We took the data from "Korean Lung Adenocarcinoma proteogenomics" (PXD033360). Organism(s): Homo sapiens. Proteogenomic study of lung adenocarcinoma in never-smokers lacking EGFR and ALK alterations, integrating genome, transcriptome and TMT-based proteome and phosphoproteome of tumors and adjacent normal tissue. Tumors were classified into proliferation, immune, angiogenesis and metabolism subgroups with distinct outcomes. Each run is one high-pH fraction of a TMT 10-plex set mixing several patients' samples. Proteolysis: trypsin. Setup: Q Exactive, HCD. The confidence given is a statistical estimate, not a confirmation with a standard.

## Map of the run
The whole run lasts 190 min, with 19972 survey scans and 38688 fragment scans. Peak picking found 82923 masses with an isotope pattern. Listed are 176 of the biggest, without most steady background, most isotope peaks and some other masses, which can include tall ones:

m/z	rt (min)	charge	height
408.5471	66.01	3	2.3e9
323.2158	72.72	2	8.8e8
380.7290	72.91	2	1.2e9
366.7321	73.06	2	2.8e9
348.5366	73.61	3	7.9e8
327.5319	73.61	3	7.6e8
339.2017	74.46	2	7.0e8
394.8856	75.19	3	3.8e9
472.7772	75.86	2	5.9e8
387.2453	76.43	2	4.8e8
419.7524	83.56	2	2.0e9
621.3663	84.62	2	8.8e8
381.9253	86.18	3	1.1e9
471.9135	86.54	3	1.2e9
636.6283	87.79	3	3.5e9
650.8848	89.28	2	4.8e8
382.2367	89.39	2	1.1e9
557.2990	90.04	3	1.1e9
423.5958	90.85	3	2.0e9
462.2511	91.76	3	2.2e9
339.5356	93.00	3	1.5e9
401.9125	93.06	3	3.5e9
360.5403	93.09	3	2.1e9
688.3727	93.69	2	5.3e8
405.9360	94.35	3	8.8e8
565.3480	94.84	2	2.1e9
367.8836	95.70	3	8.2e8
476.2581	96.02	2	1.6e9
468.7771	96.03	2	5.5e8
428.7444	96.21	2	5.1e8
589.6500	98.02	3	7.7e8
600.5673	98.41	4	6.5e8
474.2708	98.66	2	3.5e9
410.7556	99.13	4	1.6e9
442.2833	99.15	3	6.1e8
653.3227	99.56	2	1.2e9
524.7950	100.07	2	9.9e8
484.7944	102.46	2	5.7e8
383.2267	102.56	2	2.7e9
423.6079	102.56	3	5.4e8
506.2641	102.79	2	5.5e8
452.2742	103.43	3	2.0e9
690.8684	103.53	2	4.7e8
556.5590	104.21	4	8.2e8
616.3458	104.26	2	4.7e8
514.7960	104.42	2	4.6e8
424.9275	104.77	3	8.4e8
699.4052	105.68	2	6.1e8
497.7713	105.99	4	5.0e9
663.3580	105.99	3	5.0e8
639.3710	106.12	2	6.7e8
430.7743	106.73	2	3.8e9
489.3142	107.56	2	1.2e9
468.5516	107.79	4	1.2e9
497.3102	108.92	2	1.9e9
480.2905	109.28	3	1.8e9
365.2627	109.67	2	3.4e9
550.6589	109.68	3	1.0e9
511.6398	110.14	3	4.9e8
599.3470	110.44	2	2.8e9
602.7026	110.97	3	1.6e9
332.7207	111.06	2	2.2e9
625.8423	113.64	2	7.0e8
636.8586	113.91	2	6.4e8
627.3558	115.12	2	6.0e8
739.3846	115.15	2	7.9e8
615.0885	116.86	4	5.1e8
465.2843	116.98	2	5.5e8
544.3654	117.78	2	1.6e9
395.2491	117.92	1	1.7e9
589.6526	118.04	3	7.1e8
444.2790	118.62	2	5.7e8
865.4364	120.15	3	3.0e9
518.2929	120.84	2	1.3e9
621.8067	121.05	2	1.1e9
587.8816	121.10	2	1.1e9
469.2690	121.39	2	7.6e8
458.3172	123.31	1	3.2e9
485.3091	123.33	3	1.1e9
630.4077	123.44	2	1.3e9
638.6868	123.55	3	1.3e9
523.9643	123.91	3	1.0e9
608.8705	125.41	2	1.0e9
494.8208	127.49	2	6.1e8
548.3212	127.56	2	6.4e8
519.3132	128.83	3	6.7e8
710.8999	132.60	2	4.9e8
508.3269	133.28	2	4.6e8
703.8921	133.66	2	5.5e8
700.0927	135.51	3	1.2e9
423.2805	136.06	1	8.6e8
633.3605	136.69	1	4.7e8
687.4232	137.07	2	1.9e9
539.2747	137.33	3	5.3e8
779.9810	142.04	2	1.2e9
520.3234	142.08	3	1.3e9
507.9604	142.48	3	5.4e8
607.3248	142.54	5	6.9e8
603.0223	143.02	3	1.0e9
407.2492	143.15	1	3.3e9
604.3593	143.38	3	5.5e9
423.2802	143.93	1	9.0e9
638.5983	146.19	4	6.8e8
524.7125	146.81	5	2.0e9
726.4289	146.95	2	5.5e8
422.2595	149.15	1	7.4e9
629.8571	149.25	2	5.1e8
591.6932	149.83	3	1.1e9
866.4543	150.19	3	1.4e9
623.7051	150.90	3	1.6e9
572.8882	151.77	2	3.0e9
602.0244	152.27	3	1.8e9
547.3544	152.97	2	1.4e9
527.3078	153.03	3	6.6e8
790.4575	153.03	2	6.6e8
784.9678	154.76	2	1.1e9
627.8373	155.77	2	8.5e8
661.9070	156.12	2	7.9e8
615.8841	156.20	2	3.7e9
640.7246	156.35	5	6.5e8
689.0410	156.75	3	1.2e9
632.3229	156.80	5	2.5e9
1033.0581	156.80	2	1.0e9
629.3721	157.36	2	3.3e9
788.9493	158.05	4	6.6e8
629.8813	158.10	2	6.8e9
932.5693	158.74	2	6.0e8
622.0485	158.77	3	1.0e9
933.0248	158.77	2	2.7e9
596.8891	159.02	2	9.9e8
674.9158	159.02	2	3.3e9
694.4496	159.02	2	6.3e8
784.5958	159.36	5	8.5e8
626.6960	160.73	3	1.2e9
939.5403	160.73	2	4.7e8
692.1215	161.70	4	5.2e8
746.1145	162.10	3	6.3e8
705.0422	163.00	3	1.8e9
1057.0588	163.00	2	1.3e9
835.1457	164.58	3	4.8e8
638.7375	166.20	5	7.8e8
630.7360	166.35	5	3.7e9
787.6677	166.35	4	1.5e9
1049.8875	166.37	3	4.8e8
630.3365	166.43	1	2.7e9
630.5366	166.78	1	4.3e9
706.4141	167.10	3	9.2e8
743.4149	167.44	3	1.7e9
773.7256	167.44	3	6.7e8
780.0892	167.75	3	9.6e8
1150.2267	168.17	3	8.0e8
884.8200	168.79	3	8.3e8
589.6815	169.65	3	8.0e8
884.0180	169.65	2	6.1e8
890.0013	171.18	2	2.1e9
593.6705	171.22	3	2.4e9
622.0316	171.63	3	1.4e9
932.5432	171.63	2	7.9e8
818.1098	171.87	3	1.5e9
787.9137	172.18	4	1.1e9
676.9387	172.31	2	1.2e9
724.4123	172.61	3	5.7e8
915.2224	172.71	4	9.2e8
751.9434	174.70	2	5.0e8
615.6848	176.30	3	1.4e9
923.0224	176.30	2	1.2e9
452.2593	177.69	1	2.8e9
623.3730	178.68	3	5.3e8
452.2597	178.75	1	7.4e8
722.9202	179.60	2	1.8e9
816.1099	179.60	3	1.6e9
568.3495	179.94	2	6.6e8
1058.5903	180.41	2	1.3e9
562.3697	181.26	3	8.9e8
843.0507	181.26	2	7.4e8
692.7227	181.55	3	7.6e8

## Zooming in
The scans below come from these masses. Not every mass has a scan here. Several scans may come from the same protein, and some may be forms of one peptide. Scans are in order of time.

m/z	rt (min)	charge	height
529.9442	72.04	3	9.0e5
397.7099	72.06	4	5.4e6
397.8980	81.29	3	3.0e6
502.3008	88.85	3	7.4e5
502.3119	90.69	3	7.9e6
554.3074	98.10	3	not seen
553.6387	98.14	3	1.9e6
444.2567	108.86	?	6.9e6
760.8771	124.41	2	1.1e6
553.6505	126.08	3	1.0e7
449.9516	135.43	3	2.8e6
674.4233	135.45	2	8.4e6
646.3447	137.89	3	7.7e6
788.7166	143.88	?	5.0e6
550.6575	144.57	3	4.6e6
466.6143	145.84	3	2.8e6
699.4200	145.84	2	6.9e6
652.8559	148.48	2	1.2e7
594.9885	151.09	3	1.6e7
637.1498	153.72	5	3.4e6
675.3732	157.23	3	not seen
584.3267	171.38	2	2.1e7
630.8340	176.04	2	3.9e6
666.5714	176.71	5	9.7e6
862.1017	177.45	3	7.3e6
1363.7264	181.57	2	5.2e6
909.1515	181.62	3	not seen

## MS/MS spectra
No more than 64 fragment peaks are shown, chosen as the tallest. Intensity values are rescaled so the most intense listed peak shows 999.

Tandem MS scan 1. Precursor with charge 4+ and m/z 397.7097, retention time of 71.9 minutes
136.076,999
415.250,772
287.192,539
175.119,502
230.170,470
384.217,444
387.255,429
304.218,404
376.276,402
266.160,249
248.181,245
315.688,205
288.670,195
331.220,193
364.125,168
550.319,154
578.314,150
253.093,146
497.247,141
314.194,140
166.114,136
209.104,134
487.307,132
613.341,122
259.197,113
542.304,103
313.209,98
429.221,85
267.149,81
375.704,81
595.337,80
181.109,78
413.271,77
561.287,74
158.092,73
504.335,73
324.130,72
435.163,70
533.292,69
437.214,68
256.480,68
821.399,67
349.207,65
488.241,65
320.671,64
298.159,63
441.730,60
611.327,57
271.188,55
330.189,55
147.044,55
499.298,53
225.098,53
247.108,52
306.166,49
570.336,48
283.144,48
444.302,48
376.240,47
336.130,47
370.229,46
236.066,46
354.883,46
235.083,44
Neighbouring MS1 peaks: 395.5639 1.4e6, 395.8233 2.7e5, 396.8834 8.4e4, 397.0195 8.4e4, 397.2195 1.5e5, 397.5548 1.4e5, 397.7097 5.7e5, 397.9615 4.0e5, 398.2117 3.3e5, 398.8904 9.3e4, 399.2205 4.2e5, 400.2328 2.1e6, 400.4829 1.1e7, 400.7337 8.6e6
Fragment ions:
m/z 136.076: immonium Y
m/z 415.250: b2
m/z 287.192: b1
m/z 175.119: y1
m/z 230.170: tag ion
m/z 384.217: y6^2+
m/z 387.255: a2
m/z 315.688: y5^2+
m/z 331.220: y2
m/z 550.319: a3
m/z 578.314: b3
m/z 253.093: internal-DH
m/z 497.247: y8-17^2+
m/z 314.194: y2-17
m/z 166.114: y2^2+
m/z 209.104: internal-HA
m/z 613.341: y5-17
m/z 259.197: a1
m/z 542.304: y4-17
m/z 313.209: y2-18
m/z 429.221: y3-17
m/z 375.704: y6-17^2+
m/z 181.109: internal-HA-28
m/z 561.287: b3-17
m/z 158.092: y1-17
m/z 324.130: internal-DHA
m/z 437.214: internal-DHAI
m/z 256.480: y6^3+
m/z 821.399: b5
m/z 441.730: y7^2+
m/z 225.098: internal-DH-28
Candidate: (tmt)-GQYQDHAIDRR (confidence 99%)
From: Scaffold attachment factor B2 (SAFB2, Q14151)

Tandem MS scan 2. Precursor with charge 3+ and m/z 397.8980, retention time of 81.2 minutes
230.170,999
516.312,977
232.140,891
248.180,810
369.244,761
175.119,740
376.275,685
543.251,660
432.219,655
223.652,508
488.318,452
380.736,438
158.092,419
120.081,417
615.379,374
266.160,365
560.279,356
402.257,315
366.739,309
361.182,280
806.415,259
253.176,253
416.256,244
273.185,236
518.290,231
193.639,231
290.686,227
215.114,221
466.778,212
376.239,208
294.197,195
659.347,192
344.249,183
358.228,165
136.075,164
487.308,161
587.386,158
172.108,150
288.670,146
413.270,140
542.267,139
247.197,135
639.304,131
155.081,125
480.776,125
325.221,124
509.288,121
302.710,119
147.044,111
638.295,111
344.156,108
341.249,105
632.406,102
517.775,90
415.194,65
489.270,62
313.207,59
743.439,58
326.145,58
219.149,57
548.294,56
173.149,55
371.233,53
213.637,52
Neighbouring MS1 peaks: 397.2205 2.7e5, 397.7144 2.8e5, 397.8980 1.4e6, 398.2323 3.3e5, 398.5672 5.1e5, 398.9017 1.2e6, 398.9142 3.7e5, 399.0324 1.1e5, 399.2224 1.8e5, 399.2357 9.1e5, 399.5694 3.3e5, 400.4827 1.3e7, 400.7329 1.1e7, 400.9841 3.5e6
Fragment ions:
m/z 230.170: tag ion
m/z 516.312: b2-17
m/z 232.140: y2
m/z 175.119: y1
m/z 543.251: y5-17
m/z 432.219: y4
m/z 380.736: b4^2+
m/z 158.092: y1-17
m/z 120.081: immonium F
m/z 615.379: b3-17
m/z 560.279: y5
m/z 361.182: y3
m/z 806.415: y7
m/z 416.256: b5^2+
m/z 193.639: b1^2+
m/z 215.114: y2-17
m/z 659.347: y6
m/z 542.267: y5-18
m/z 480.776: b6^2+
m/z 509.288: b7^2+
m/z 344.156: y3-17
m/z 632.406: b3
m/z 415.194: y4-17
m/z 743.439: b4-17
Candidate: (tmt)-RFVQAEGR (confidence 99%)
From: Tumor necrosis factor receptor type 1-associated DEATH domain protein (TRADD, Q15628)

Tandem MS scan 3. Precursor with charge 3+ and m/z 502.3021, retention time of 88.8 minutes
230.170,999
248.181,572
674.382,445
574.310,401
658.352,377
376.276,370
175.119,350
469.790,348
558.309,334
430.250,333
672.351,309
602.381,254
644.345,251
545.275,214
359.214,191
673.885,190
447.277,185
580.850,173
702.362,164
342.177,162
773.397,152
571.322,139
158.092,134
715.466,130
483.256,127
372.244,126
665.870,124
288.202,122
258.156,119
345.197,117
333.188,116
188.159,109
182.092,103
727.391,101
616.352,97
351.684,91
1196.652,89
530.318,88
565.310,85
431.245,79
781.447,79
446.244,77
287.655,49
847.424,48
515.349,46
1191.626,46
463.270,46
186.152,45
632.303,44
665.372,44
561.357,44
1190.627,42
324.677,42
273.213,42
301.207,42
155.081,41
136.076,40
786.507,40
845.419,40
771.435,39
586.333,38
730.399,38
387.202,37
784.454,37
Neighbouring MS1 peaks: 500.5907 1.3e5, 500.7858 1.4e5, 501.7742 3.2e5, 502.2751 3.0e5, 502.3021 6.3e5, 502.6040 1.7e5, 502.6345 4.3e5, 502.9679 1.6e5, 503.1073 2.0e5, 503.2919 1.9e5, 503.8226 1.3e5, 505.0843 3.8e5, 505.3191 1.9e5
Fragment ions:
m/z 230.170: tag ion
m/z 574.310: b3
m/z 376.276: y1
m/z 602.381: y3-17
m/z 580.850: y8^2+
m/z 702.362: b4
m/z 773.397: b5
m/z 715.466: y4-17
m/z 345.197: b1
m/z 565.310: b8^2+
m/z 446.244: b2
m/z 515.349: y2-17
m/z 786.507: y5-17
Candidate: (tmt)-DTQQALSRK(tmt) (confidence 80%)
From: Death-associated protein kinase 1 (DAPK1, P53355), if the peptide is right

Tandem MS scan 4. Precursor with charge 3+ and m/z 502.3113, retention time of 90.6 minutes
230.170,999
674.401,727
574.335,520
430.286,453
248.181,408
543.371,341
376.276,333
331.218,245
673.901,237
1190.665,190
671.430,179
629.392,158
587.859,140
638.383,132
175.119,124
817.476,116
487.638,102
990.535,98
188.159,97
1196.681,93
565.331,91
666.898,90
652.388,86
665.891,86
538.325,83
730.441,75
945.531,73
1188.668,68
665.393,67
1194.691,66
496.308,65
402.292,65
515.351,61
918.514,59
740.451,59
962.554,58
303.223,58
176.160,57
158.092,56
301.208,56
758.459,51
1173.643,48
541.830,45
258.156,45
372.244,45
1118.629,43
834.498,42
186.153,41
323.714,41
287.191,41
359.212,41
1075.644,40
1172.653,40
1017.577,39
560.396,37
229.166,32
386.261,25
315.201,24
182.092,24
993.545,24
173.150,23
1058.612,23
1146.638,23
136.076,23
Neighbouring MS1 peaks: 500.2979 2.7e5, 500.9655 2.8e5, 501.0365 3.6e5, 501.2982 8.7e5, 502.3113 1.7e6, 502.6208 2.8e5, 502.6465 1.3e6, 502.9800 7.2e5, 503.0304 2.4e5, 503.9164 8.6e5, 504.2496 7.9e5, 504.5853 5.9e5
Fragment ions:
m/z 230.170: tag ion
m/z 430.286: b2
m/z 543.371: b3
m/z 376.276: y1
m/z 331.218: b1
m/z 671.430: b4
m/z 629.392: y3-17
m/z 587.859: y8^2+
m/z 817.476: y5-17
m/z 565.331: b8^2+
m/z 538.325: y7^2+
m/z 730.441: y4-17
m/z 945.531: y6-17
m/z 496.308: prec-18^3+
m/z 402.292: a2
m/z 515.351: y2-17
m/z 740.451: b5-18
m/z 962.554: y6
m/z 303.223: a1
m/z 758.459: b5
m/z 834.498: y5
m/z 323.714: y3^2+
m/z 1075.644: y7
m/z 315.201: y3-17^2+
m/z 1058.612: y7-17
Candidate: (tmt)-TVLQSTNRK(tmt) (confidence 99%)
From: Cingulin (CGN, Q9P2M7)

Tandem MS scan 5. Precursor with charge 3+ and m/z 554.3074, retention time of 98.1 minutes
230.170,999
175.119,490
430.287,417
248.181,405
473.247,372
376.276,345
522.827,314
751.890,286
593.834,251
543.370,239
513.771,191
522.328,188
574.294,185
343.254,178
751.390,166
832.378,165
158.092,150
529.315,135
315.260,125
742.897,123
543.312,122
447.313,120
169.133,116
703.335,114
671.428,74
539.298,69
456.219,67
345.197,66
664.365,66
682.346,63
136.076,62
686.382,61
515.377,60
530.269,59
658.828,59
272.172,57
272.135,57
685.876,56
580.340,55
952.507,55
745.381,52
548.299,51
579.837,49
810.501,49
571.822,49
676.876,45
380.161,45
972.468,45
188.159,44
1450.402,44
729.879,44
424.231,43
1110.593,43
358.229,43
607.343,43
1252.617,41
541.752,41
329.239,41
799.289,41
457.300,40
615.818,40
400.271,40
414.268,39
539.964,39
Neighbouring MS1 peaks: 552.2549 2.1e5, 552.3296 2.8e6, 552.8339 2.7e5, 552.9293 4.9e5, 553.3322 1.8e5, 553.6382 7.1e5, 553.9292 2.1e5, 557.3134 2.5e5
Fragment ions:
m/z 230.170: tag ion
m/z 175.119: y1
m/z 430.287: b2
m/z 473.247: y4
m/z 593.834: b8^2+
m/z 543.370: b3
m/z 574.294: y5
m/z 343.254: b1
m/z 832.378: y7
m/z 158.092: y1-17
m/z 315.260: a1
m/z 742.897: b11^2+
m/z 543.312: b7^2+
m/z 703.335: y6
m/z 671.428: b4
m/z 456.219: y4-17
m/z 686.382: b10^2+ iso1
m/z 515.377: a3
m/z 658.828: y11^2+
m/z 272.135: y2-17
m/z 685.876: b10^2+
m/z 810.501: b5-17
m/z 676.876: b10-18^2+
m/z 414.268: b5^2+
Candidate: (tmt)-ISLQREETPSNR selected as M+2 (confidence 99%)
From: Golgi-specific brefeldin A-resistance guanine nucleotide exchange factor 1 (GBF1, Q92538)

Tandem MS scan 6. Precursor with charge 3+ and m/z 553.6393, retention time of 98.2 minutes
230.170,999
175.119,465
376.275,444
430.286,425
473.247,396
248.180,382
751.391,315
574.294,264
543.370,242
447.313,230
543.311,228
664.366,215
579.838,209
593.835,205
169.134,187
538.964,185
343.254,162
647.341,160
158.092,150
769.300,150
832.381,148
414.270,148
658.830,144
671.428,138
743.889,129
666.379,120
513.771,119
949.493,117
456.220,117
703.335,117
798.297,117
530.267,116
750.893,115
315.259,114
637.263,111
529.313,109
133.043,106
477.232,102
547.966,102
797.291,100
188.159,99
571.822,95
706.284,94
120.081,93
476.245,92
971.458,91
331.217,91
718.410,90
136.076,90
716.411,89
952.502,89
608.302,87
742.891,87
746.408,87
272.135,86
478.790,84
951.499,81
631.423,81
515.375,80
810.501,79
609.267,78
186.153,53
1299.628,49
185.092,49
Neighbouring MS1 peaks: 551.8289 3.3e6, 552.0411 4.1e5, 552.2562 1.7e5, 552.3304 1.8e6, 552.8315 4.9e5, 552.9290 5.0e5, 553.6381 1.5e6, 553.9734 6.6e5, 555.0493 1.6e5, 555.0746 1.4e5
Fragment ions:
m/z 230.170: tag ion
m/z 175.119: y1
m/z 430.286: b2
m/z 473.247: y4
m/z 574.294: y5
m/z 543.370: b3
m/z 543.311: b7^2+
m/z 593.835: b8^2+
m/z 343.254: b1
m/z 158.092: y1-17
m/z 832.381: y7
m/z 414.270: b5^2+
m/z 658.830: y11^2+
m/z 671.428: b4
m/z 456.220: y4-17
m/z 703.335: y6
m/z 315.259: a1
m/z 547.966: prec-17^3+
m/z 971.458: y8-17
m/z 742.891: b11^2+
m/z 272.135: y2-17
m/z 478.790: b6^2+
m/z 515.375: a3
m/z 810.501: b5-17
m/z 1299.628: y11-17
Candidate: (tmt)-ISLQREETPSNR (confidence 99%)
From: Golgi-specific brefeldin A-resistance guanine nucleotide exchange factor 1 (GBF1, Q92538)

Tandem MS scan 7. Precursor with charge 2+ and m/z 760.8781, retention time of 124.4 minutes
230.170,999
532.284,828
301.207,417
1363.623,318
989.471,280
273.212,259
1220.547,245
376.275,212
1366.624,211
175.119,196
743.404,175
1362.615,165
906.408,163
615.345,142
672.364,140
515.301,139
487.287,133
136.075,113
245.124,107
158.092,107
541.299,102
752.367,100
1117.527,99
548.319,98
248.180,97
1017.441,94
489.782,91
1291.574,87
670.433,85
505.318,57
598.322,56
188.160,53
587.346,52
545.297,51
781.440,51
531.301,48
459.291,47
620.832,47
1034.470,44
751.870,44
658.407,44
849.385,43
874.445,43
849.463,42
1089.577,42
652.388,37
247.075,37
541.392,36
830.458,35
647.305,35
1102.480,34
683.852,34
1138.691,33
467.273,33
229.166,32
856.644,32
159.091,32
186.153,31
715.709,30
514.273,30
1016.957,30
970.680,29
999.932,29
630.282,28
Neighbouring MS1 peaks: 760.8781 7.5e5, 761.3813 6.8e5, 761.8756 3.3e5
Fragment ions:
m/z 230.170: tag ion
m/z 532.284: y6
m/z 301.207: b1
m/z 989.471: b7
m/z 273.212: a1
m/z 1220.547: y12
m/z 175.119: y1
m/z 743.404: b5
m/z 906.408: y10
m/z 615.345: b3
m/z 672.364: b4
m/z 487.287: b2
m/z 245.124: y2-17
m/z 158.092: y1-17
m/z 752.367: prec-17^2+
m/z 1117.527: b9
m/z 1017.441: y11-17
m/z 598.322: b3-17
m/z 587.346: a3
m/z 459.291: a2
m/z 1034.470: y11
m/z 751.870: prec-18^2+
m/z 849.385: y9
m/z 874.445: b6
m/z 247.075: internal-MD
m/z 647.305: y7
m/z 159.091: immonium W
m/z 514.273: y6-18
m/z 630.282: y7-17
Candidate: (tmt)-AWQGAMDAGAASR (confidence 99%)
From: Scaffold attachment factor B2 (SAFB2, Q14151)

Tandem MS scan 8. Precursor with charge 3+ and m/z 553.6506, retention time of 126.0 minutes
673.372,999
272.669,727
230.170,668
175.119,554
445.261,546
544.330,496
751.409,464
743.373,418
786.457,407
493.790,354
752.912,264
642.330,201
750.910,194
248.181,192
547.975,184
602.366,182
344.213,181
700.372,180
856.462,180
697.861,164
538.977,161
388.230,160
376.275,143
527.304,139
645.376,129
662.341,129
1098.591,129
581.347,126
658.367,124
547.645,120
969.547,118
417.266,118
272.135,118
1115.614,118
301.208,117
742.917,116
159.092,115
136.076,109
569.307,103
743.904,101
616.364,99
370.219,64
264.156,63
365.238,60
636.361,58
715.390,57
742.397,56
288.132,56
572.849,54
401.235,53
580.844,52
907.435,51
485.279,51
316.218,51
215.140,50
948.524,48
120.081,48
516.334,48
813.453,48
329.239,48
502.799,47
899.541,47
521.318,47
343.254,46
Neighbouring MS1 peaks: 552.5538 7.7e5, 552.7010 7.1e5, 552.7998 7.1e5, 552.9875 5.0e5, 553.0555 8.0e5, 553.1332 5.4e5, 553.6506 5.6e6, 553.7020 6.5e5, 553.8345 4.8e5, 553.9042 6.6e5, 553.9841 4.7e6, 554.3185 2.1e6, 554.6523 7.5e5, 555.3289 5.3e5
Fragment ions:
m/z 673.372: b4
m/z 272.669: y4^2+
m/z 230.170: tag ion
m/z 175.119: y1
m/z 445.261: b2
m/z 544.330: b3
m/z 743.373: y6-17
m/z 786.457: b5
m/z 493.790: y8^2+
m/z 642.330: y5-17
m/z 547.975: prec-17^3+
m/z 344.213: b1
m/z 856.462: y7-17
m/z 388.230: y3
m/z 527.304: b3-17
m/z 645.376: a4
m/z 1098.591: b8-17
m/z 658.367: y11^2+
m/z 547.645: prec-18^3+
m/z 969.547: y8-17
m/z 417.266: a2
m/z 272.135: y2-17
m/z 1115.614: b8
m/z 742.917: b11^2+
m/z 370.219: y3-18
m/z 264.156: y4-17^2+
m/z 636.361: b9^2+
m/z 742.397: y6-18
m/z 485.279: y8-17^2+
m/z 316.218: a1
m/z 215.140: internal-LT
m/z 516.334: a3
m/z 899.541: b6
Candidate: (tmt)-NTVELLTDRVNR (confidence 99%)
From: Cingulin (CGN, Q9P2M7)

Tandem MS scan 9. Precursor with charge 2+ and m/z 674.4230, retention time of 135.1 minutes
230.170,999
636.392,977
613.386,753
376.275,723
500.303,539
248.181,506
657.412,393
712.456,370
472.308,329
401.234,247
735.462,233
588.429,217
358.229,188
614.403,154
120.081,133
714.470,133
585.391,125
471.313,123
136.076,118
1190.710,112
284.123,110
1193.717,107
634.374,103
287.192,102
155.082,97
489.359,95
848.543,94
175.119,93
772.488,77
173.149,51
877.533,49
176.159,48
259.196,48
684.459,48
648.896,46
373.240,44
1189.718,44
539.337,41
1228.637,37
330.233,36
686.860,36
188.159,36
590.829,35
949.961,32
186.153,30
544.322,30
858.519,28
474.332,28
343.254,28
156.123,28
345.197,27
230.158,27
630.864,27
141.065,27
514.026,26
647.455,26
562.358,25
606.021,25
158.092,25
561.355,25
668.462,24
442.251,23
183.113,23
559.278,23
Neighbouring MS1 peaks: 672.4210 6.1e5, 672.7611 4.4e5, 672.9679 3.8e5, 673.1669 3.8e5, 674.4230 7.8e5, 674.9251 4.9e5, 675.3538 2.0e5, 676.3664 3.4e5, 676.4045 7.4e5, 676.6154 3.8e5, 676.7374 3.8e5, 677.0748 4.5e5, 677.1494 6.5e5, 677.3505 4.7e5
Fragment ions:
m/z 230.170: tag ion
m/z 636.392: y3
m/z 613.386: b4
m/z 376.275: y1
m/z 500.303: b3
m/z 712.456: b5
m/z 472.308: a3
m/z 401.234: b2
m/z 735.462: y4
m/z 585.391: a4
m/z 136.076: immonium Y
m/z 287.192: b1
m/z 848.543: y5
m/z 259.196: a1
m/z 684.459: a5
m/z 373.240: a2
m/z 539.337: y2
Candidate: (tmt)-GNVIVPYK(tmt) (confidence 99%)
From: Sodium/calcium exchanger 1 (SLC8A1, P32418)

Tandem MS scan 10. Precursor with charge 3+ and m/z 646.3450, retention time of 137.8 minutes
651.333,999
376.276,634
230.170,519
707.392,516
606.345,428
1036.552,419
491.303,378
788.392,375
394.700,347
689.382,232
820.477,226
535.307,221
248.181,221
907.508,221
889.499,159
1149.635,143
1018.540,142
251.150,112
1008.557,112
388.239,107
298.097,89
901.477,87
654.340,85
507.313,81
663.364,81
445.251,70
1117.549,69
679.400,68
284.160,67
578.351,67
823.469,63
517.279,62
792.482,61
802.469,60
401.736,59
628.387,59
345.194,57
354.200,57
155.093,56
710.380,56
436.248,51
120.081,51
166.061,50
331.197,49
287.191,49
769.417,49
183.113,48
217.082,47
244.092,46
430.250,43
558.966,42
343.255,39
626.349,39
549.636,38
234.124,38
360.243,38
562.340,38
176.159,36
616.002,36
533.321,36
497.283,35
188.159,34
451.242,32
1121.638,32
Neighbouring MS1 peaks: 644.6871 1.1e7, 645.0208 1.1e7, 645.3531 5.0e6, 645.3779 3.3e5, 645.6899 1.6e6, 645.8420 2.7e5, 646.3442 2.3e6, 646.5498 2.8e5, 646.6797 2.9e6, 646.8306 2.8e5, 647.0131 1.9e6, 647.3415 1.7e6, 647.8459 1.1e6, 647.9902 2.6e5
Fragment ions:
m/z 651.333: y3
m/z 376.276: y1
m/z 230.170: tag ion
m/z 707.392: b5
m/z 606.345: b4
m/z 1036.552: b8
m/z 491.303: y2
m/z 788.392: y4
m/z 394.700: y4^2+
m/z 689.382: b5-18
m/z 820.477: b6
m/z 535.307: b3
m/z 907.508: b7
m/z 889.499: b7-18
m/z 1149.635: b9
m/z 1018.540: b8-18
m/z 251.150: internal-LH
m/z 1008.557: a8
m/z 388.239: b2
m/z 298.097: internal-HC(cam)
m/z 901.477: y5
m/z 507.313: a3
m/z 1117.549: y7
m/z 679.400: a5
m/z 578.351: a4
m/z 792.482: a6
m/z 802.469: b6-18
m/z 120.081: immonium F
m/z 287.191: b1
m/z 217.082: internal-SE
m/z 360.243: a2
m/z 451.242: y5^2+
m/z 1121.638: a9
Candidate: (tmt)-GTFATLSELHC(cam)DK(tmt) (confidence 99%)
From: Hemoglobin subunit beta (HBB, P68871) (or a close relative)

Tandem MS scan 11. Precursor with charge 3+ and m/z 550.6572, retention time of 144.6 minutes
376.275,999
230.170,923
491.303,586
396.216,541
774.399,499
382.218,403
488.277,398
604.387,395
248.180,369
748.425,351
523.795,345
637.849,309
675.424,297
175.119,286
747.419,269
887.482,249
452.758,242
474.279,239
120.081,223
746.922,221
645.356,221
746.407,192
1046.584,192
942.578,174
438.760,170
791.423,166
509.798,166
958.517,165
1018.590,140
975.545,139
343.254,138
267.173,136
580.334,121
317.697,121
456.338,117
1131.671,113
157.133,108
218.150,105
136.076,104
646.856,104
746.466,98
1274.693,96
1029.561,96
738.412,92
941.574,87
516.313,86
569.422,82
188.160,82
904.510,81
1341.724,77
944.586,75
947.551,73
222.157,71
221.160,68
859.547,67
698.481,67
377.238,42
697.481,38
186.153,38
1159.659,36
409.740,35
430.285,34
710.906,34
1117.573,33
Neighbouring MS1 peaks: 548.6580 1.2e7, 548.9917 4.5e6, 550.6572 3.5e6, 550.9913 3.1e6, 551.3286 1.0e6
Fragment ions:
m/z 376.275: y1
m/z 230.170: tag ion
m/z 491.303: y2
m/z 396.216: b4^2+
m/z 774.399: b4-17
m/z 488.277: b6^2+
m/z 604.387: y3
m/z 523.795: b7^2+
m/z 637.849: b9^2+
m/z 675.424: y4
m/z 887.482: b5-17
m/z 452.758: b5^2+
m/z 474.279: y2-17
m/z 120.081: immonium F
m/z 645.356: b3-17
m/z 1046.584: b7
m/z 791.423: b4
m/z 958.517: b6-17
m/z 1018.590: a7
m/z 975.545: b6
m/z 267.173: b2^2+
m/z 580.334: b8^2+
m/z 1131.671: a8
m/z 746.466: y5
m/z 1274.693: b9
m/z 1029.561: b7-17
m/z 516.313: b2-17
m/z 904.510: b5
m/z 947.551: a6
m/z 859.547: y6
m/z 377.238: b1
m/z 1159.659: b8
Candidate: (tmt)-FREELAALDK(tmt) (confidence 99%)
From: Polyunsaturated fatty acid lipoxygenase ALOX15 (ALOX15, P16050)

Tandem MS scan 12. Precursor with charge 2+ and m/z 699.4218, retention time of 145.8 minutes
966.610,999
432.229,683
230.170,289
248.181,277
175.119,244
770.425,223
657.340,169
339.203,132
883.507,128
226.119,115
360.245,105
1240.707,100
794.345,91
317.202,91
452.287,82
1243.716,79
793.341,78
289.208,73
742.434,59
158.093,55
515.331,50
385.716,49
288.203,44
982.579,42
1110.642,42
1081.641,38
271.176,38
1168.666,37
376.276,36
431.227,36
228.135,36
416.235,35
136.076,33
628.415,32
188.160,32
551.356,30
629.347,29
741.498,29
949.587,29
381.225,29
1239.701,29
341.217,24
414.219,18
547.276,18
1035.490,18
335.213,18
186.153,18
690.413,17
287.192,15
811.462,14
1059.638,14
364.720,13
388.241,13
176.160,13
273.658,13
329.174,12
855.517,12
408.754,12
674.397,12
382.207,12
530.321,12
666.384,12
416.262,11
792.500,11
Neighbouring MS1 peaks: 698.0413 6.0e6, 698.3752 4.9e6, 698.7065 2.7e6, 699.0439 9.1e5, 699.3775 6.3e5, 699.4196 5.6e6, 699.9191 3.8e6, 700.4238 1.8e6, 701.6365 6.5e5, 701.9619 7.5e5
Fragment ions:
m/z 966.610: y8
m/z 432.229: b2
m/z 230.170: tag ion
m/z 175.119: y1
m/z 770.425: b5
m/z 657.340: b4
m/z 339.203: internal-PQL
m/z 883.507: b6
m/z 226.119: internal-PQ
m/z 317.202: b1
m/z 452.287: internal-PQLI
m/z 289.208: a1
m/z 742.434: a5
m/z 158.093: y1-17
m/z 515.331: y4
m/z 288.203: y2
m/z 982.579: b7
m/z 1110.642: b8
m/z 1081.641: y9
m/z 271.176: y2-17
m/z 228.135: internal-VQ
m/z 628.415: y5
m/z 551.356: internal-PQLIV
m/z 629.347: a4
m/z 741.498: y6
m/z 949.587: y8-17
m/z 341.217: internal-IVQ
m/z 414.219: b2-18
m/z 690.413: prec-18^2+
m/z 855.517: a6
m/z 416.262: y3
Candidate: (tmt)-SDPQLIVQLR (confidence 99%)
From: Tumor necrosis factor receptor type 1-associated DEATH domain protein (TRADD, Q15628)

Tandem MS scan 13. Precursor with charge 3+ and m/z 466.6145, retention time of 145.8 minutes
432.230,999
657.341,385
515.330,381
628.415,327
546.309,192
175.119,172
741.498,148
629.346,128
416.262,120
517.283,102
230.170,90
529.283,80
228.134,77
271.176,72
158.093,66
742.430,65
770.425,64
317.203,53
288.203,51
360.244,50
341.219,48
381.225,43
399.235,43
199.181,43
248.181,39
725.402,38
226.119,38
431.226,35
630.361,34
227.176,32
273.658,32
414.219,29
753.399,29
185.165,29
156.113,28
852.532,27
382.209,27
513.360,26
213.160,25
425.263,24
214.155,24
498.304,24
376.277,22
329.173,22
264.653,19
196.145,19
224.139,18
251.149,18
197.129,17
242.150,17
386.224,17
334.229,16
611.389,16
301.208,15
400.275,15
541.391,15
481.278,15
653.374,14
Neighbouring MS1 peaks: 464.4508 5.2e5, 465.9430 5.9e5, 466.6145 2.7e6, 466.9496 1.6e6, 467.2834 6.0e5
The same neutral mass as scan 12, at another charge and at about the same time. Shared peaks include that scan's b4, b5, y1, y2, y3, y4, y5 and y6.
Fragment ions:
m/z 432.230: b2
m/z 657.341: b4
m/z 515.330: y4
m/z 628.415: y5
m/z 175.119: y1
m/z 741.498: y6
m/z 629.346: a4
m/z 416.262: y3
m/z 230.170: tag ion
m/z 529.283: b3
m/z 228.134: internal-VQ
m/z 271.176: y2-17
m/z 158.093: y1-17
m/z 742.430: a5
m/z 770.425: b5
m/z 317.203: b1
m/z 288.203: y2
m/z 341.219: internal-IVQ
m/z 399.235: y3-17
m/z 199.181: internal-LI-28
m/z 226.119: internal-PQ
m/z 227.176: internal-LI
m/z 414.219: b2-18
m/z 753.399: b5-17
m/z 185.165: internal-IV-28
m/z 852.532: y7-17
m/z 213.160: internal-IV
m/z 214.155: internal-QL-28
m/z 498.304: y4-17
m/z 242.150: internal-QL
m/z 611.389: y5-17
Candidate: (tmt)-SDPQLIVQLR (confidence 99%)
From: Tumor necrosis factor receptor type 1-associated DEATH domain protein (TRADD, Q15628)

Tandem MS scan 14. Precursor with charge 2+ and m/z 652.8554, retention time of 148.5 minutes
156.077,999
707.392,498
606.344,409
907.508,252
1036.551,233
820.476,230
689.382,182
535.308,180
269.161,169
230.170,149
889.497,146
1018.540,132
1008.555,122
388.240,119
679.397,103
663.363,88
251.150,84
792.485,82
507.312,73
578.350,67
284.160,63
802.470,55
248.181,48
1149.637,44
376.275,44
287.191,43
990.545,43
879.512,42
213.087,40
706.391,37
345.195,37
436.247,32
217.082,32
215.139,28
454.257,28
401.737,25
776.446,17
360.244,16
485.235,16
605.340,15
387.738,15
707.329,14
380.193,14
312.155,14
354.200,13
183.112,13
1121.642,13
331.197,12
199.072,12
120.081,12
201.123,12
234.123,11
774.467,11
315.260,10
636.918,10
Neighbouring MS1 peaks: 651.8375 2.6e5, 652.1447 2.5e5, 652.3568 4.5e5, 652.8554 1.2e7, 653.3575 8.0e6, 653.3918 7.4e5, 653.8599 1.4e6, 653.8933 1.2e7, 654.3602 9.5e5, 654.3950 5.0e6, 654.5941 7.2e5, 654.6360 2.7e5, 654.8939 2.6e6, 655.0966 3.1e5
Relative to scan 10, the neutral mass is about 632.32 Da lighter. The peaks in common include scan 10's b2, b3, b4, b5, b6, b7, b8 and b9. Shifted by that mass: scan 10's y4 to 156.077 (y1 here), y5 to 269.161 (y2 here), y7 to 485.235 (y4 here).
Fragment ions:
m/z 156.077: y1
m/z 707.392: b5
m/z 606.344: b4
m/z 907.508: b7
m/z 1036.551: b8
m/z 820.476: b6
m/z 689.382: b5-18
m/z 535.308: b3
m/z 269.161: y2
m/z 230.170: tag ion
m/z 889.497: b7-18
m/z 1008.555: a8
m/z 388.240: b2
m/z 679.397: a5
m/z 251.150: y2-18
m/z 792.485: a6
m/z 507.312: a3
m/z 578.350: a4
m/z 802.470: b6-18
m/z 1149.637: b9
m/z 287.191: b1
m/z 879.512: a7
m/z 217.082: internal-SE
m/z 215.139: internal-TL
m/z 360.244: a2
m/z 485.235: y4
m/z 380.193: y3-18
m/z 183.112: internal-LS-18
m/z 1121.642: a9
m/z 199.072: internal-SE-18
m/z 120.081: immonium F
m/z 201.123: internal-LS
Candidate: (tmt)-GTFATLSELH (confidence 99%)
From: Hemoglobin subunit beta (HBB, P68871) (or a close relative)

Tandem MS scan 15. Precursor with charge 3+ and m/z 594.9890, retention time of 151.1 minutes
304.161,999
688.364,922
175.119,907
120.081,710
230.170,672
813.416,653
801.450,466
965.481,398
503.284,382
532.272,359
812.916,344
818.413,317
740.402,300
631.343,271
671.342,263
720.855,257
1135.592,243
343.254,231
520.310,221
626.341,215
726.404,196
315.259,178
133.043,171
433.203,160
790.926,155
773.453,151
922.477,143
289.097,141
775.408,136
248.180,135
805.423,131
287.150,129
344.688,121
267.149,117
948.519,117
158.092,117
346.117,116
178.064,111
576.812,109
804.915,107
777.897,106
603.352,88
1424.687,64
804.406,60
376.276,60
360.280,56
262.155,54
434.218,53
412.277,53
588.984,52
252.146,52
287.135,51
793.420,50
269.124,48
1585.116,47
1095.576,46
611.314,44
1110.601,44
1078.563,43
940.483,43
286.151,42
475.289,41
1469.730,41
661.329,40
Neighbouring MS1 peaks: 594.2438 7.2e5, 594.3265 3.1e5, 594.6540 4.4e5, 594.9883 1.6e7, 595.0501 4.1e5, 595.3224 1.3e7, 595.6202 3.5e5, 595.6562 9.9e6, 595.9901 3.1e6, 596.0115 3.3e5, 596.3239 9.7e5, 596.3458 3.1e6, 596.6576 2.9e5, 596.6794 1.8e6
Fragment ions:
m/z 304.161: y2
m/z 688.364: b4
m/z 175.119: y1
m/z 120.081: immonium F
m/z 230.170: tag ion
m/z 801.450: b5
m/z 965.481: y7-17
m/z 503.284: b2
m/z 532.272: y4
m/z 818.413: y6-17
m/z 740.402: b10^2+
m/z 631.343: b3
m/z 671.342: b4-17
m/z 720.855: y11^2+
m/z 1135.592: y9-17
m/z 343.254: b1
m/z 626.341: b8^2+
m/z 315.259: a1
m/z 133.043: immonium C(cam)
m/z 433.203: y3
m/z 773.453: a5
m/z 289.097: internal-C(cam)Q
m/z 805.423: b11^2+ iso1
m/z 344.688: y5^2+
m/z 948.519: b6
m/z 158.092: y1-17
m/z 346.117: internal-C(cam)QG
m/z 576.812: y9^2+
m/z 804.915: b11^2+
m/z 603.352: a3
m/z 588.984: prec-18^3+
m/z 287.135: y2-17
m/z 1095.576: b7
m/z 1078.563: b7-17
m/z 286.151: y2-18
m/z 475.289: a2
Candidate: (tmt)-LC(cam)QGLFFRVEER (confidence 99%)
From: Hypoxia up-regulated protein 1 (HYOU1, Q9Y4L1)

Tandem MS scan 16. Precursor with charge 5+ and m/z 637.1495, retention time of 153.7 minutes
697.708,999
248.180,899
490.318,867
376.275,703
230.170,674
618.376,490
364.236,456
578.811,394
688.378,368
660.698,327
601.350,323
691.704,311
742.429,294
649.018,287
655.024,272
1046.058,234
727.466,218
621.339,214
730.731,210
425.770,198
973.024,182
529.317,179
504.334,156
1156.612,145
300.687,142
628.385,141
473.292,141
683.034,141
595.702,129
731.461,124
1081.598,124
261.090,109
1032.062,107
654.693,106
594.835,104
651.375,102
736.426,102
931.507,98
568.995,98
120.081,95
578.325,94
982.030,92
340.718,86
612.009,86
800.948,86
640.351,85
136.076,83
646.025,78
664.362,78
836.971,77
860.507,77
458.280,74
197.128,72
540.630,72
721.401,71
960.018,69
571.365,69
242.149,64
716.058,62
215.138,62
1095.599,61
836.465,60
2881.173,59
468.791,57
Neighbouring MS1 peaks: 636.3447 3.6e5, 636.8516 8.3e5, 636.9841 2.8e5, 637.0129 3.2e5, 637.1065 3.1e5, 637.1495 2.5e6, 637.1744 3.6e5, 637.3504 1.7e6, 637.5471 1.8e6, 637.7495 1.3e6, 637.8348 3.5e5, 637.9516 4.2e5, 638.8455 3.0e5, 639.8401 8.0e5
Fragment ions:
m/z 697.708: b16^3+
m/z 490.318: y2
m/z 376.275: y1
m/z 230.170: tag ion
m/z 618.376: y3
m/z 364.236: b4^2+
m/z 578.811: b8^2+
m/z 601.350: y3-17
m/z 655.024: b15^3+
m/z 1046.058: b16^2+
m/z 727.466: b4
m/z 621.339: b14^3+
m/z 730.731: b17^3+
m/z 973.024: b15-18^2+
m/z 1156.612: b8
m/z 473.292: y2-17
m/z 731.461: y4
m/z 261.090: internal-ME
m/z 931.507: b14^2+
m/z 578.325: b13^3+
m/z 982.030: b15^2+
m/z 860.507: y5
m/z 540.630: b12^3+
m/z 242.149: internal-LQ
m/z 1095.599: b17^2+
Candidate: (tmt)-RLLDQGEDLRHGLETQVMELQNK(tmt) selected as M+1 (confidence 99%)
From: Cingulin (CGN, Q9P2M7)

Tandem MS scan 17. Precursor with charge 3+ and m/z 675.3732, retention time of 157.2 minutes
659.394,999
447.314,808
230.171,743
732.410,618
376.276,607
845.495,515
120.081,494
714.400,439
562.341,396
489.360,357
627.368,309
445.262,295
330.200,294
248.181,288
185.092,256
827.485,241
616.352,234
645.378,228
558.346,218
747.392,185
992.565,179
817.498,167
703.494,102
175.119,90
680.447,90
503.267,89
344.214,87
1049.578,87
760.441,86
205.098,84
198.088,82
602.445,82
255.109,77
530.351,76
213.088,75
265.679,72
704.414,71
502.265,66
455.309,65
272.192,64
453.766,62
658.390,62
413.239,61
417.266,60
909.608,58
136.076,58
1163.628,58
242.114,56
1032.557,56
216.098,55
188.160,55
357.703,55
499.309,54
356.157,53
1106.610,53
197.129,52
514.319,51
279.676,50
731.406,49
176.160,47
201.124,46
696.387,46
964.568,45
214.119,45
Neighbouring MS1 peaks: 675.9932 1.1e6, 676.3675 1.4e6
Fragment ions:
m/z 659.394: y4
m/z 447.314: y2
m/z 230.171: tag ion
m/z 732.410: b5
m/z 376.276: y1
m/z 845.495: b6
m/z 120.081: immonium F
m/z 714.400: b5-18
m/z 562.341: y3
m/z 627.368: b4-18
m/z 445.262: b2
m/z 330.200: y4^2+
m/z 185.092: internal-PD-28
m/z 827.485: b6-18
m/z 645.378: b4
m/z 558.346: b3
m/z 992.565: b7
m/z 817.498: a6
m/z 344.214: b1
m/z 1049.578: b8
m/z 760.441: y5
m/z 205.098: internal-FG
m/z 198.088: internal-GGT-18
m/z 530.351: a3
m/z 213.088: internal-PD
m/z 704.414: a5
m/z 417.266: a2
m/z 1163.628: b10
m/z 1032.557: y9
m/z 216.098: internal-GGT
m/z 1106.610: b9
m/z 201.124: internal-IS
m/z 964.568: a7
Candidate: (tmt)-NTISSLFGGGTTPDAK(tmt) (confidence 99%)
From: Hypoxia up-regulated protein 1 (HYOU1, Q9Y4L1)

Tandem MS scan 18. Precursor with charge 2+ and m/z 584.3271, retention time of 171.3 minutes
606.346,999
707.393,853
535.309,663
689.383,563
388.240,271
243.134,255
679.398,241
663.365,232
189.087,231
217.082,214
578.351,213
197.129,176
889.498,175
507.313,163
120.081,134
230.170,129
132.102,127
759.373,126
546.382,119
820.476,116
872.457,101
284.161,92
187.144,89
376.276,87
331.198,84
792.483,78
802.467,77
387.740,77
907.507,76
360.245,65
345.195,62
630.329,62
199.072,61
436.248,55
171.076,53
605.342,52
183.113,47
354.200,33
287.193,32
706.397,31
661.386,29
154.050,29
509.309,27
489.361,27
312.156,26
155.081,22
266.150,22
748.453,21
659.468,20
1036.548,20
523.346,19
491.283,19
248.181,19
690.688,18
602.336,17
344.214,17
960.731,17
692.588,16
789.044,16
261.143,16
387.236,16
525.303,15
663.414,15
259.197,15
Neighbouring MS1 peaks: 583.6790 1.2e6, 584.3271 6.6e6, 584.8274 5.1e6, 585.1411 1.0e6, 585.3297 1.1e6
Relative to scan 14, the neutral mass is about 137.06 Da lighter. Recurring here: scan 14's b1, b2, b3, b4, b5, b6, b7 and b8. Moved by the same mass: that scan's y2 to 132.102 (y1 here).
Fragment ions:
m/z 606.346: b4
m/z 707.393: b5
m/z 535.309: b3
m/z 689.383: b5-18
m/z 388.240: b2
m/z 243.134: y2-18
m/z 679.398: a5
m/z 189.087: internal-SE-28
m/z 217.082: internal-SE
m/z 578.351: a4
m/z 889.498: b7-18
m/z 507.313: a3
m/z 120.081: immonium F
m/z 230.170: tag ion
m/z 132.102: y1
m/z 820.476: b6
m/z 792.483: a6
m/z 802.467: b6-18
m/z 907.507: b7
m/z 360.245: a2
m/z 199.072: internal-SE-18
m/z 287.193: b1
m/z 1036.548: b8
m/z 261.143: y2
m/z 259.197: a1
Candidate: (tmt)-GTFATLSEL (confidence 99%)
From: Hemoglobin subunit beta (HBB, P68871) (or a close relative)

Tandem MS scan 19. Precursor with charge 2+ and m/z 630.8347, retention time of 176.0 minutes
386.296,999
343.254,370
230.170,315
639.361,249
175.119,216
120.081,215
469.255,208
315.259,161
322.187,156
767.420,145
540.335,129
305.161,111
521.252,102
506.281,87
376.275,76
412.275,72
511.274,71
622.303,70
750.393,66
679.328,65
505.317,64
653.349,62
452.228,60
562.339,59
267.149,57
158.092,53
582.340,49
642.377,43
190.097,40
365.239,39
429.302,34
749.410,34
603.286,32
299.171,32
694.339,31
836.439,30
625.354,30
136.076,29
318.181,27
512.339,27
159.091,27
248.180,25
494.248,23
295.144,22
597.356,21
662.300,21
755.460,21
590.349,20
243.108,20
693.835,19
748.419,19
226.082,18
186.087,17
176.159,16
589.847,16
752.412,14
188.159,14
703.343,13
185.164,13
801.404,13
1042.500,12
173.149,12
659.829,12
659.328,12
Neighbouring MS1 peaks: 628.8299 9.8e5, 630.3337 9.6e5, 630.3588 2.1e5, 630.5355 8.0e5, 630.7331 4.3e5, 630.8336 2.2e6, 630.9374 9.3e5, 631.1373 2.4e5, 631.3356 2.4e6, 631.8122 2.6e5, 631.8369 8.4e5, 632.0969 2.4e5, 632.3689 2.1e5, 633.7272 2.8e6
Fragment ions:
m/z 343.254: b1
m/z 230.170: tag ion
m/z 639.361: y5
m/z 175.119: y1
m/z 120.081: immonium F
m/z 469.255: y3
m/z 315.259: a1
m/z 322.187: y2
m/z 767.420: y6
m/z 305.161: y2-17
m/z 622.303: b3
m/z 750.393: y6-17
m/z 679.328: b4
m/z 452.228: y3-17
m/z 267.149: internal-FF-28
m/z 158.092: y1-17
m/z 582.340: y4
m/z 299.171: internal-QGL
m/z 318.181: internal-GLF
m/z 494.248: b2
m/z 295.144: internal-FF
m/z 662.300: b4-17
m/z 186.087: internal-QG
Candidate: (tmt)-LC(triox)QGLFFR (confidence 90%)
From: Hypoxia up-regulated protein 1 (HYOU1, Q9Y4L1)

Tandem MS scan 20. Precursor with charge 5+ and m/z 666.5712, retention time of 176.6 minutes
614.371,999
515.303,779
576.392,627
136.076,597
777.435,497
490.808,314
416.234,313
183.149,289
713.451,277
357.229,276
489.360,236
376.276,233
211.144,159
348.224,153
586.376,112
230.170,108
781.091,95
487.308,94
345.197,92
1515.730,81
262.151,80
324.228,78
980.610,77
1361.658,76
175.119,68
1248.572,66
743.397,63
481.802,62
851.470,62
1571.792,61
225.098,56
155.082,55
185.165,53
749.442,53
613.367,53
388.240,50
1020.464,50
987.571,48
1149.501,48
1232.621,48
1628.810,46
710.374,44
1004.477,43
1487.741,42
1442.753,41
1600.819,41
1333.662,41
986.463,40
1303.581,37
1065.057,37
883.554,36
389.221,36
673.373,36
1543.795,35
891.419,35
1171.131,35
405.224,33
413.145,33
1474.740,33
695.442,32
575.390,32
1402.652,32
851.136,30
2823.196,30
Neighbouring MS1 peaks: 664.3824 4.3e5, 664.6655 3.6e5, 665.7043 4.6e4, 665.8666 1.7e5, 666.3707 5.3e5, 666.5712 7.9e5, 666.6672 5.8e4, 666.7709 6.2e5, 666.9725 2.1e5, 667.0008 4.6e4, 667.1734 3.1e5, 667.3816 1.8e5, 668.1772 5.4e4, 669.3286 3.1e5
Fragment ions:
m/z 614.371: b4
m/z 515.303: b3
m/z 576.392: y3
m/z 136.076: immonium Y
m/z 777.435: b5
m/z 490.808: y7^2+
m/z 416.234: b2
m/z 183.149: internal-PI-28
m/z 713.451: y4
m/z 357.229: y4^2+
m/z 489.360: y2
m/z 376.276: y1
m/z 211.144: internal-PI
m/z 348.224: y4-18^2+
m/z 586.376: a4
m/z 230.170: tag ion
m/z 781.091: y18^3+
m/z 487.308: a3
m/z 345.197: b1
m/z 324.228: internal-PIL
m/z 980.610: y7
m/z 743.397: y17^3+
m/z 481.802: y7-18^2+
m/z 851.470: y20^3+ iso1
m/z 225.098: internal-HS
m/z 155.082: internal-PG
m/z 749.442: a5
m/z 388.240: a2
m/z 987.571: b7
m/z 710.374: y16^3+
m/z 1065.057: y16^2+
m/z 883.554: y6
m/z 1171.131: y18^2+
m/z 405.224: internal-FTR
m/z 695.442: y4-18
m/z 851.136: y20^3+
Candidate: (tmt)-DAVVYPILVEFTREVEEEPGIHSLK(tmt) selected as M+1 (confidence 99%)
From: Hypoxia up-regulated protein 1 (HYOU1, Q9Y4L1)

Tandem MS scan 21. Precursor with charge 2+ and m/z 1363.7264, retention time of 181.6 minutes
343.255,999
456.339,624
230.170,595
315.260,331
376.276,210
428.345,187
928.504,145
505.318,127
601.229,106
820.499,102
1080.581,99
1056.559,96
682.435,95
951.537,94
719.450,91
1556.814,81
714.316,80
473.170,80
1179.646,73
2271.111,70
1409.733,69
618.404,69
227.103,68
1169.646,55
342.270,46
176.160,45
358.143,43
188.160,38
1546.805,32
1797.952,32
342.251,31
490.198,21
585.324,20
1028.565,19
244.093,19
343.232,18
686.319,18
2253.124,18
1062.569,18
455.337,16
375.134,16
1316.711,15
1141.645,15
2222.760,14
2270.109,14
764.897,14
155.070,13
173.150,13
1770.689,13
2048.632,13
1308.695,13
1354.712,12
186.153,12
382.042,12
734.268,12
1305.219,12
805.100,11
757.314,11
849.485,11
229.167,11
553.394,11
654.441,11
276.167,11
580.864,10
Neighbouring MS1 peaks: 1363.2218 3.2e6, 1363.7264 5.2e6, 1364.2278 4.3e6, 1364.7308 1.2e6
Fragment ions:
m/z 343.255: b1
m/z 456.339: b2
m/z 230.170: tag ion
m/z 315.260: a1
m/z 376.276: y1
m/z 428.345: a2
m/z 928.504: b6
m/z 505.318: y2
m/z 601.229: internal-PEMDQ
m/z 820.499: y5
m/z 1080.581: y7
m/z 1056.559: b7
m/z 682.435: b4
m/z 951.537: y6
m/z 719.450: y4
m/z 1556.814: y11
m/z 714.316: internal-PEMDQI
m/z 473.170: internal-PEMD
m/z 1179.646: y8
m/z 2271.111: y17 iso1
m/z 1409.733: y10
m/z 618.404: y3
m/z 227.103: internal-PE
m/z 1169.646: b8
m/z 358.143: internal-PEM
m/z 1546.805: b11
m/z 1797.952: y13
m/z 1028.565: a7
m/z 244.093: internal-DQ
m/z 1062.569: y7-18
m/z 375.134: internal-MDQ
m/z 1316.711: b9
m/z 1141.645: a8
m/z 2270.109: y17
m/z 1308.695: y9
m/z 1354.712: prec-17^2+
m/z 553.394: b3
m/z 654.441: a4
Candidate: (tmt)-LIPEMDQIFTEVEMTTLEK(tmt) selected as M+1 (confidence 99%)
From: Hypoxia up-regulated protein 1 (HYOU1, Q9Y4L1)

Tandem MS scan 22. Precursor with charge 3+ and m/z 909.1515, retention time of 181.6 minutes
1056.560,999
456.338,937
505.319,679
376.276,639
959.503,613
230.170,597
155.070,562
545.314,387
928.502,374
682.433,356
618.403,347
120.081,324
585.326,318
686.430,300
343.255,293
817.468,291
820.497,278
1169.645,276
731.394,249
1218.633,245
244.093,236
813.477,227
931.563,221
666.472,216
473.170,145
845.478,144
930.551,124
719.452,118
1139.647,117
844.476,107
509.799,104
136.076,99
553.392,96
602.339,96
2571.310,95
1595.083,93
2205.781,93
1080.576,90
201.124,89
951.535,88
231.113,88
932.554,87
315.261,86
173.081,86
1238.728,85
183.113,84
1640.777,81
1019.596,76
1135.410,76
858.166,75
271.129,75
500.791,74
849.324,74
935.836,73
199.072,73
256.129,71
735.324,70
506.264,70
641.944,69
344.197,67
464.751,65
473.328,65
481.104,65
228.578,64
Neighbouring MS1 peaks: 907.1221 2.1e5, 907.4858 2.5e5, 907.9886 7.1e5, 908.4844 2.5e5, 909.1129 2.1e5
Fragment ions:
m/z 1056.560: b7
m/z 456.338: b2
m/z 505.319: y2
m/z 376.276: y1
m/z 230.170: tag ion
m/z 928.502: b6
m/z 682.433: b4
m/z 618.403: y3
m/z 120.081: immonium F
m/z 343.255: b1
m/z 820.497: y5
m/z 1169.645: b8
m/z 244.093: internal-DQ
m/z 813.477: b5
m/z 473.170: internal-PEMD
m/z 719.452: y4
m/z 553.392: b3
m/z 1080.576: y7
m/z 951.535: y6
m/z 315.261: a1
Candidate: (tmt)-LIPEMDQIFTEVEMTTLEK(tmt) (confidence 99%)
From: Hypoxia up-regulated protein 1 (HYOU1, Q9Y4L1)

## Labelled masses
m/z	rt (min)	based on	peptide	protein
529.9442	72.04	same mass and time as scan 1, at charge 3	(tmt)-GQYQDHAIDRR	SAFB2
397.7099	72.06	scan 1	(tmt)-GQYQDHAIDRR	SAFB2
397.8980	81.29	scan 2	(tmt)-RFVQAEGR	TRADD
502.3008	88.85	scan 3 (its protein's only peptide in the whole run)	(tmt)-DTQQALSRK(tmt) (uncertain)	DAPK1, if the peptide is right (rests on one peptide)
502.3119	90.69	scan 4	(tmt)-TVLQSTNRK(tmt)	CGN
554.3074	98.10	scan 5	(tmt)-ISLQREETPSNR selected as M+2	GBF1
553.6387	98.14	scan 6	(tmt)-ISLQREETPSNR	GBF1
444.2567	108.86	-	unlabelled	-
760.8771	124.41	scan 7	(tmt)-AWQGAMDAGAASR	SAFB2
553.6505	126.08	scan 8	(tmt)-NTVELLTDRVNR	CGN
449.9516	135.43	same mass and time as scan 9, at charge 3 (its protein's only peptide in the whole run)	(tmt)-GNVIVPYK(tmt)	SLC8A1 (rests on one peptide)
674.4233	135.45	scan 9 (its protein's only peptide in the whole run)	(tmt)-GNVIVPYK(tmt)	SLC8A1 (rests on one peptide)
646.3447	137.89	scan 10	(tmt)-GTFATLSELHC(cam)DK(tmt)	HBB (or a close relative)
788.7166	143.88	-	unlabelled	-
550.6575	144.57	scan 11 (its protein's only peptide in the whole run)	(tmt)-FREELAALDK(tmt)	ALOX15 (rests on one peptide)
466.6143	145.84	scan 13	(tmt)-SDPQLIVQLR	TRADD
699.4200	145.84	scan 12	(tmt)-SDPQLIVQLR	TRADD
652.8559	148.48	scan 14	(tmt)-GTFATLSELH	HBB (or a close relative)
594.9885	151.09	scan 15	(tmt)-LC(cam)QGLFFRVEER	HYOU1
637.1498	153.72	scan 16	(tmt)-RLLDQGEDLRHGLETQVMELQNK(tmt) selected as M+1	CGN
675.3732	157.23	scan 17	(tmt)-NTISSLFGGGTTPDAK(tmt)	HYOU1
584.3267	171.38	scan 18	(tmt)-GTFATLSEL	HBB (or a close relative)
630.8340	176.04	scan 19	(tmt)-LC(triox)QGLFFR	HYOU1
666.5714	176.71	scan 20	(tmt)-DAVVYPILVEFTREVEEEPGIHSLK(tmt) selected as M+1	HYOU1
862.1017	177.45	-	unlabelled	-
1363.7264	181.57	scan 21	(tmt)-LIPEMDQIFTEVEMTTLEK(tmt) selected as M+1	HYOU1
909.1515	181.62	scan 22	(tmt)-LIPEMDQIFTEVEMTTLEK(tmt)	HYOU1

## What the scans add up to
- Scans 1 and 7: 2 peptides of Scaffold attachment factor B2 (SAFB2, Q14151). These scans cover residues 774-784 and 861-873 of its 953 residues.
- Scans 2, 12 and 13: 2 peptides of Tumor necrosis factor receptor type 1-associated DEATH domain protein (TRADD, Q15628). These scans cover residues 67-76 and 271-278 of its 312 residues.
- Scans 4, 8 and 16: 3 peptides of Cingulin (CGN, Q9P2M7). These scans cover residues 429-451, 983-994 and 1069-1077 of its 1203 residues.
- Scans 10, 14 and 18: 3 peptides of Hemoglobin subunit beta (HBB, P68871). These scans cover residues 84-96 of its 147 residues.
- Scans 15, 17, 19, 20, 21 and 22: 5 peptides of Hypoxia up-regulated protein 1 (HYOU1, Q9Y4L1). These scans cover residues 439-463, 579-594, 804-815 and 841-859 of its 999 residues.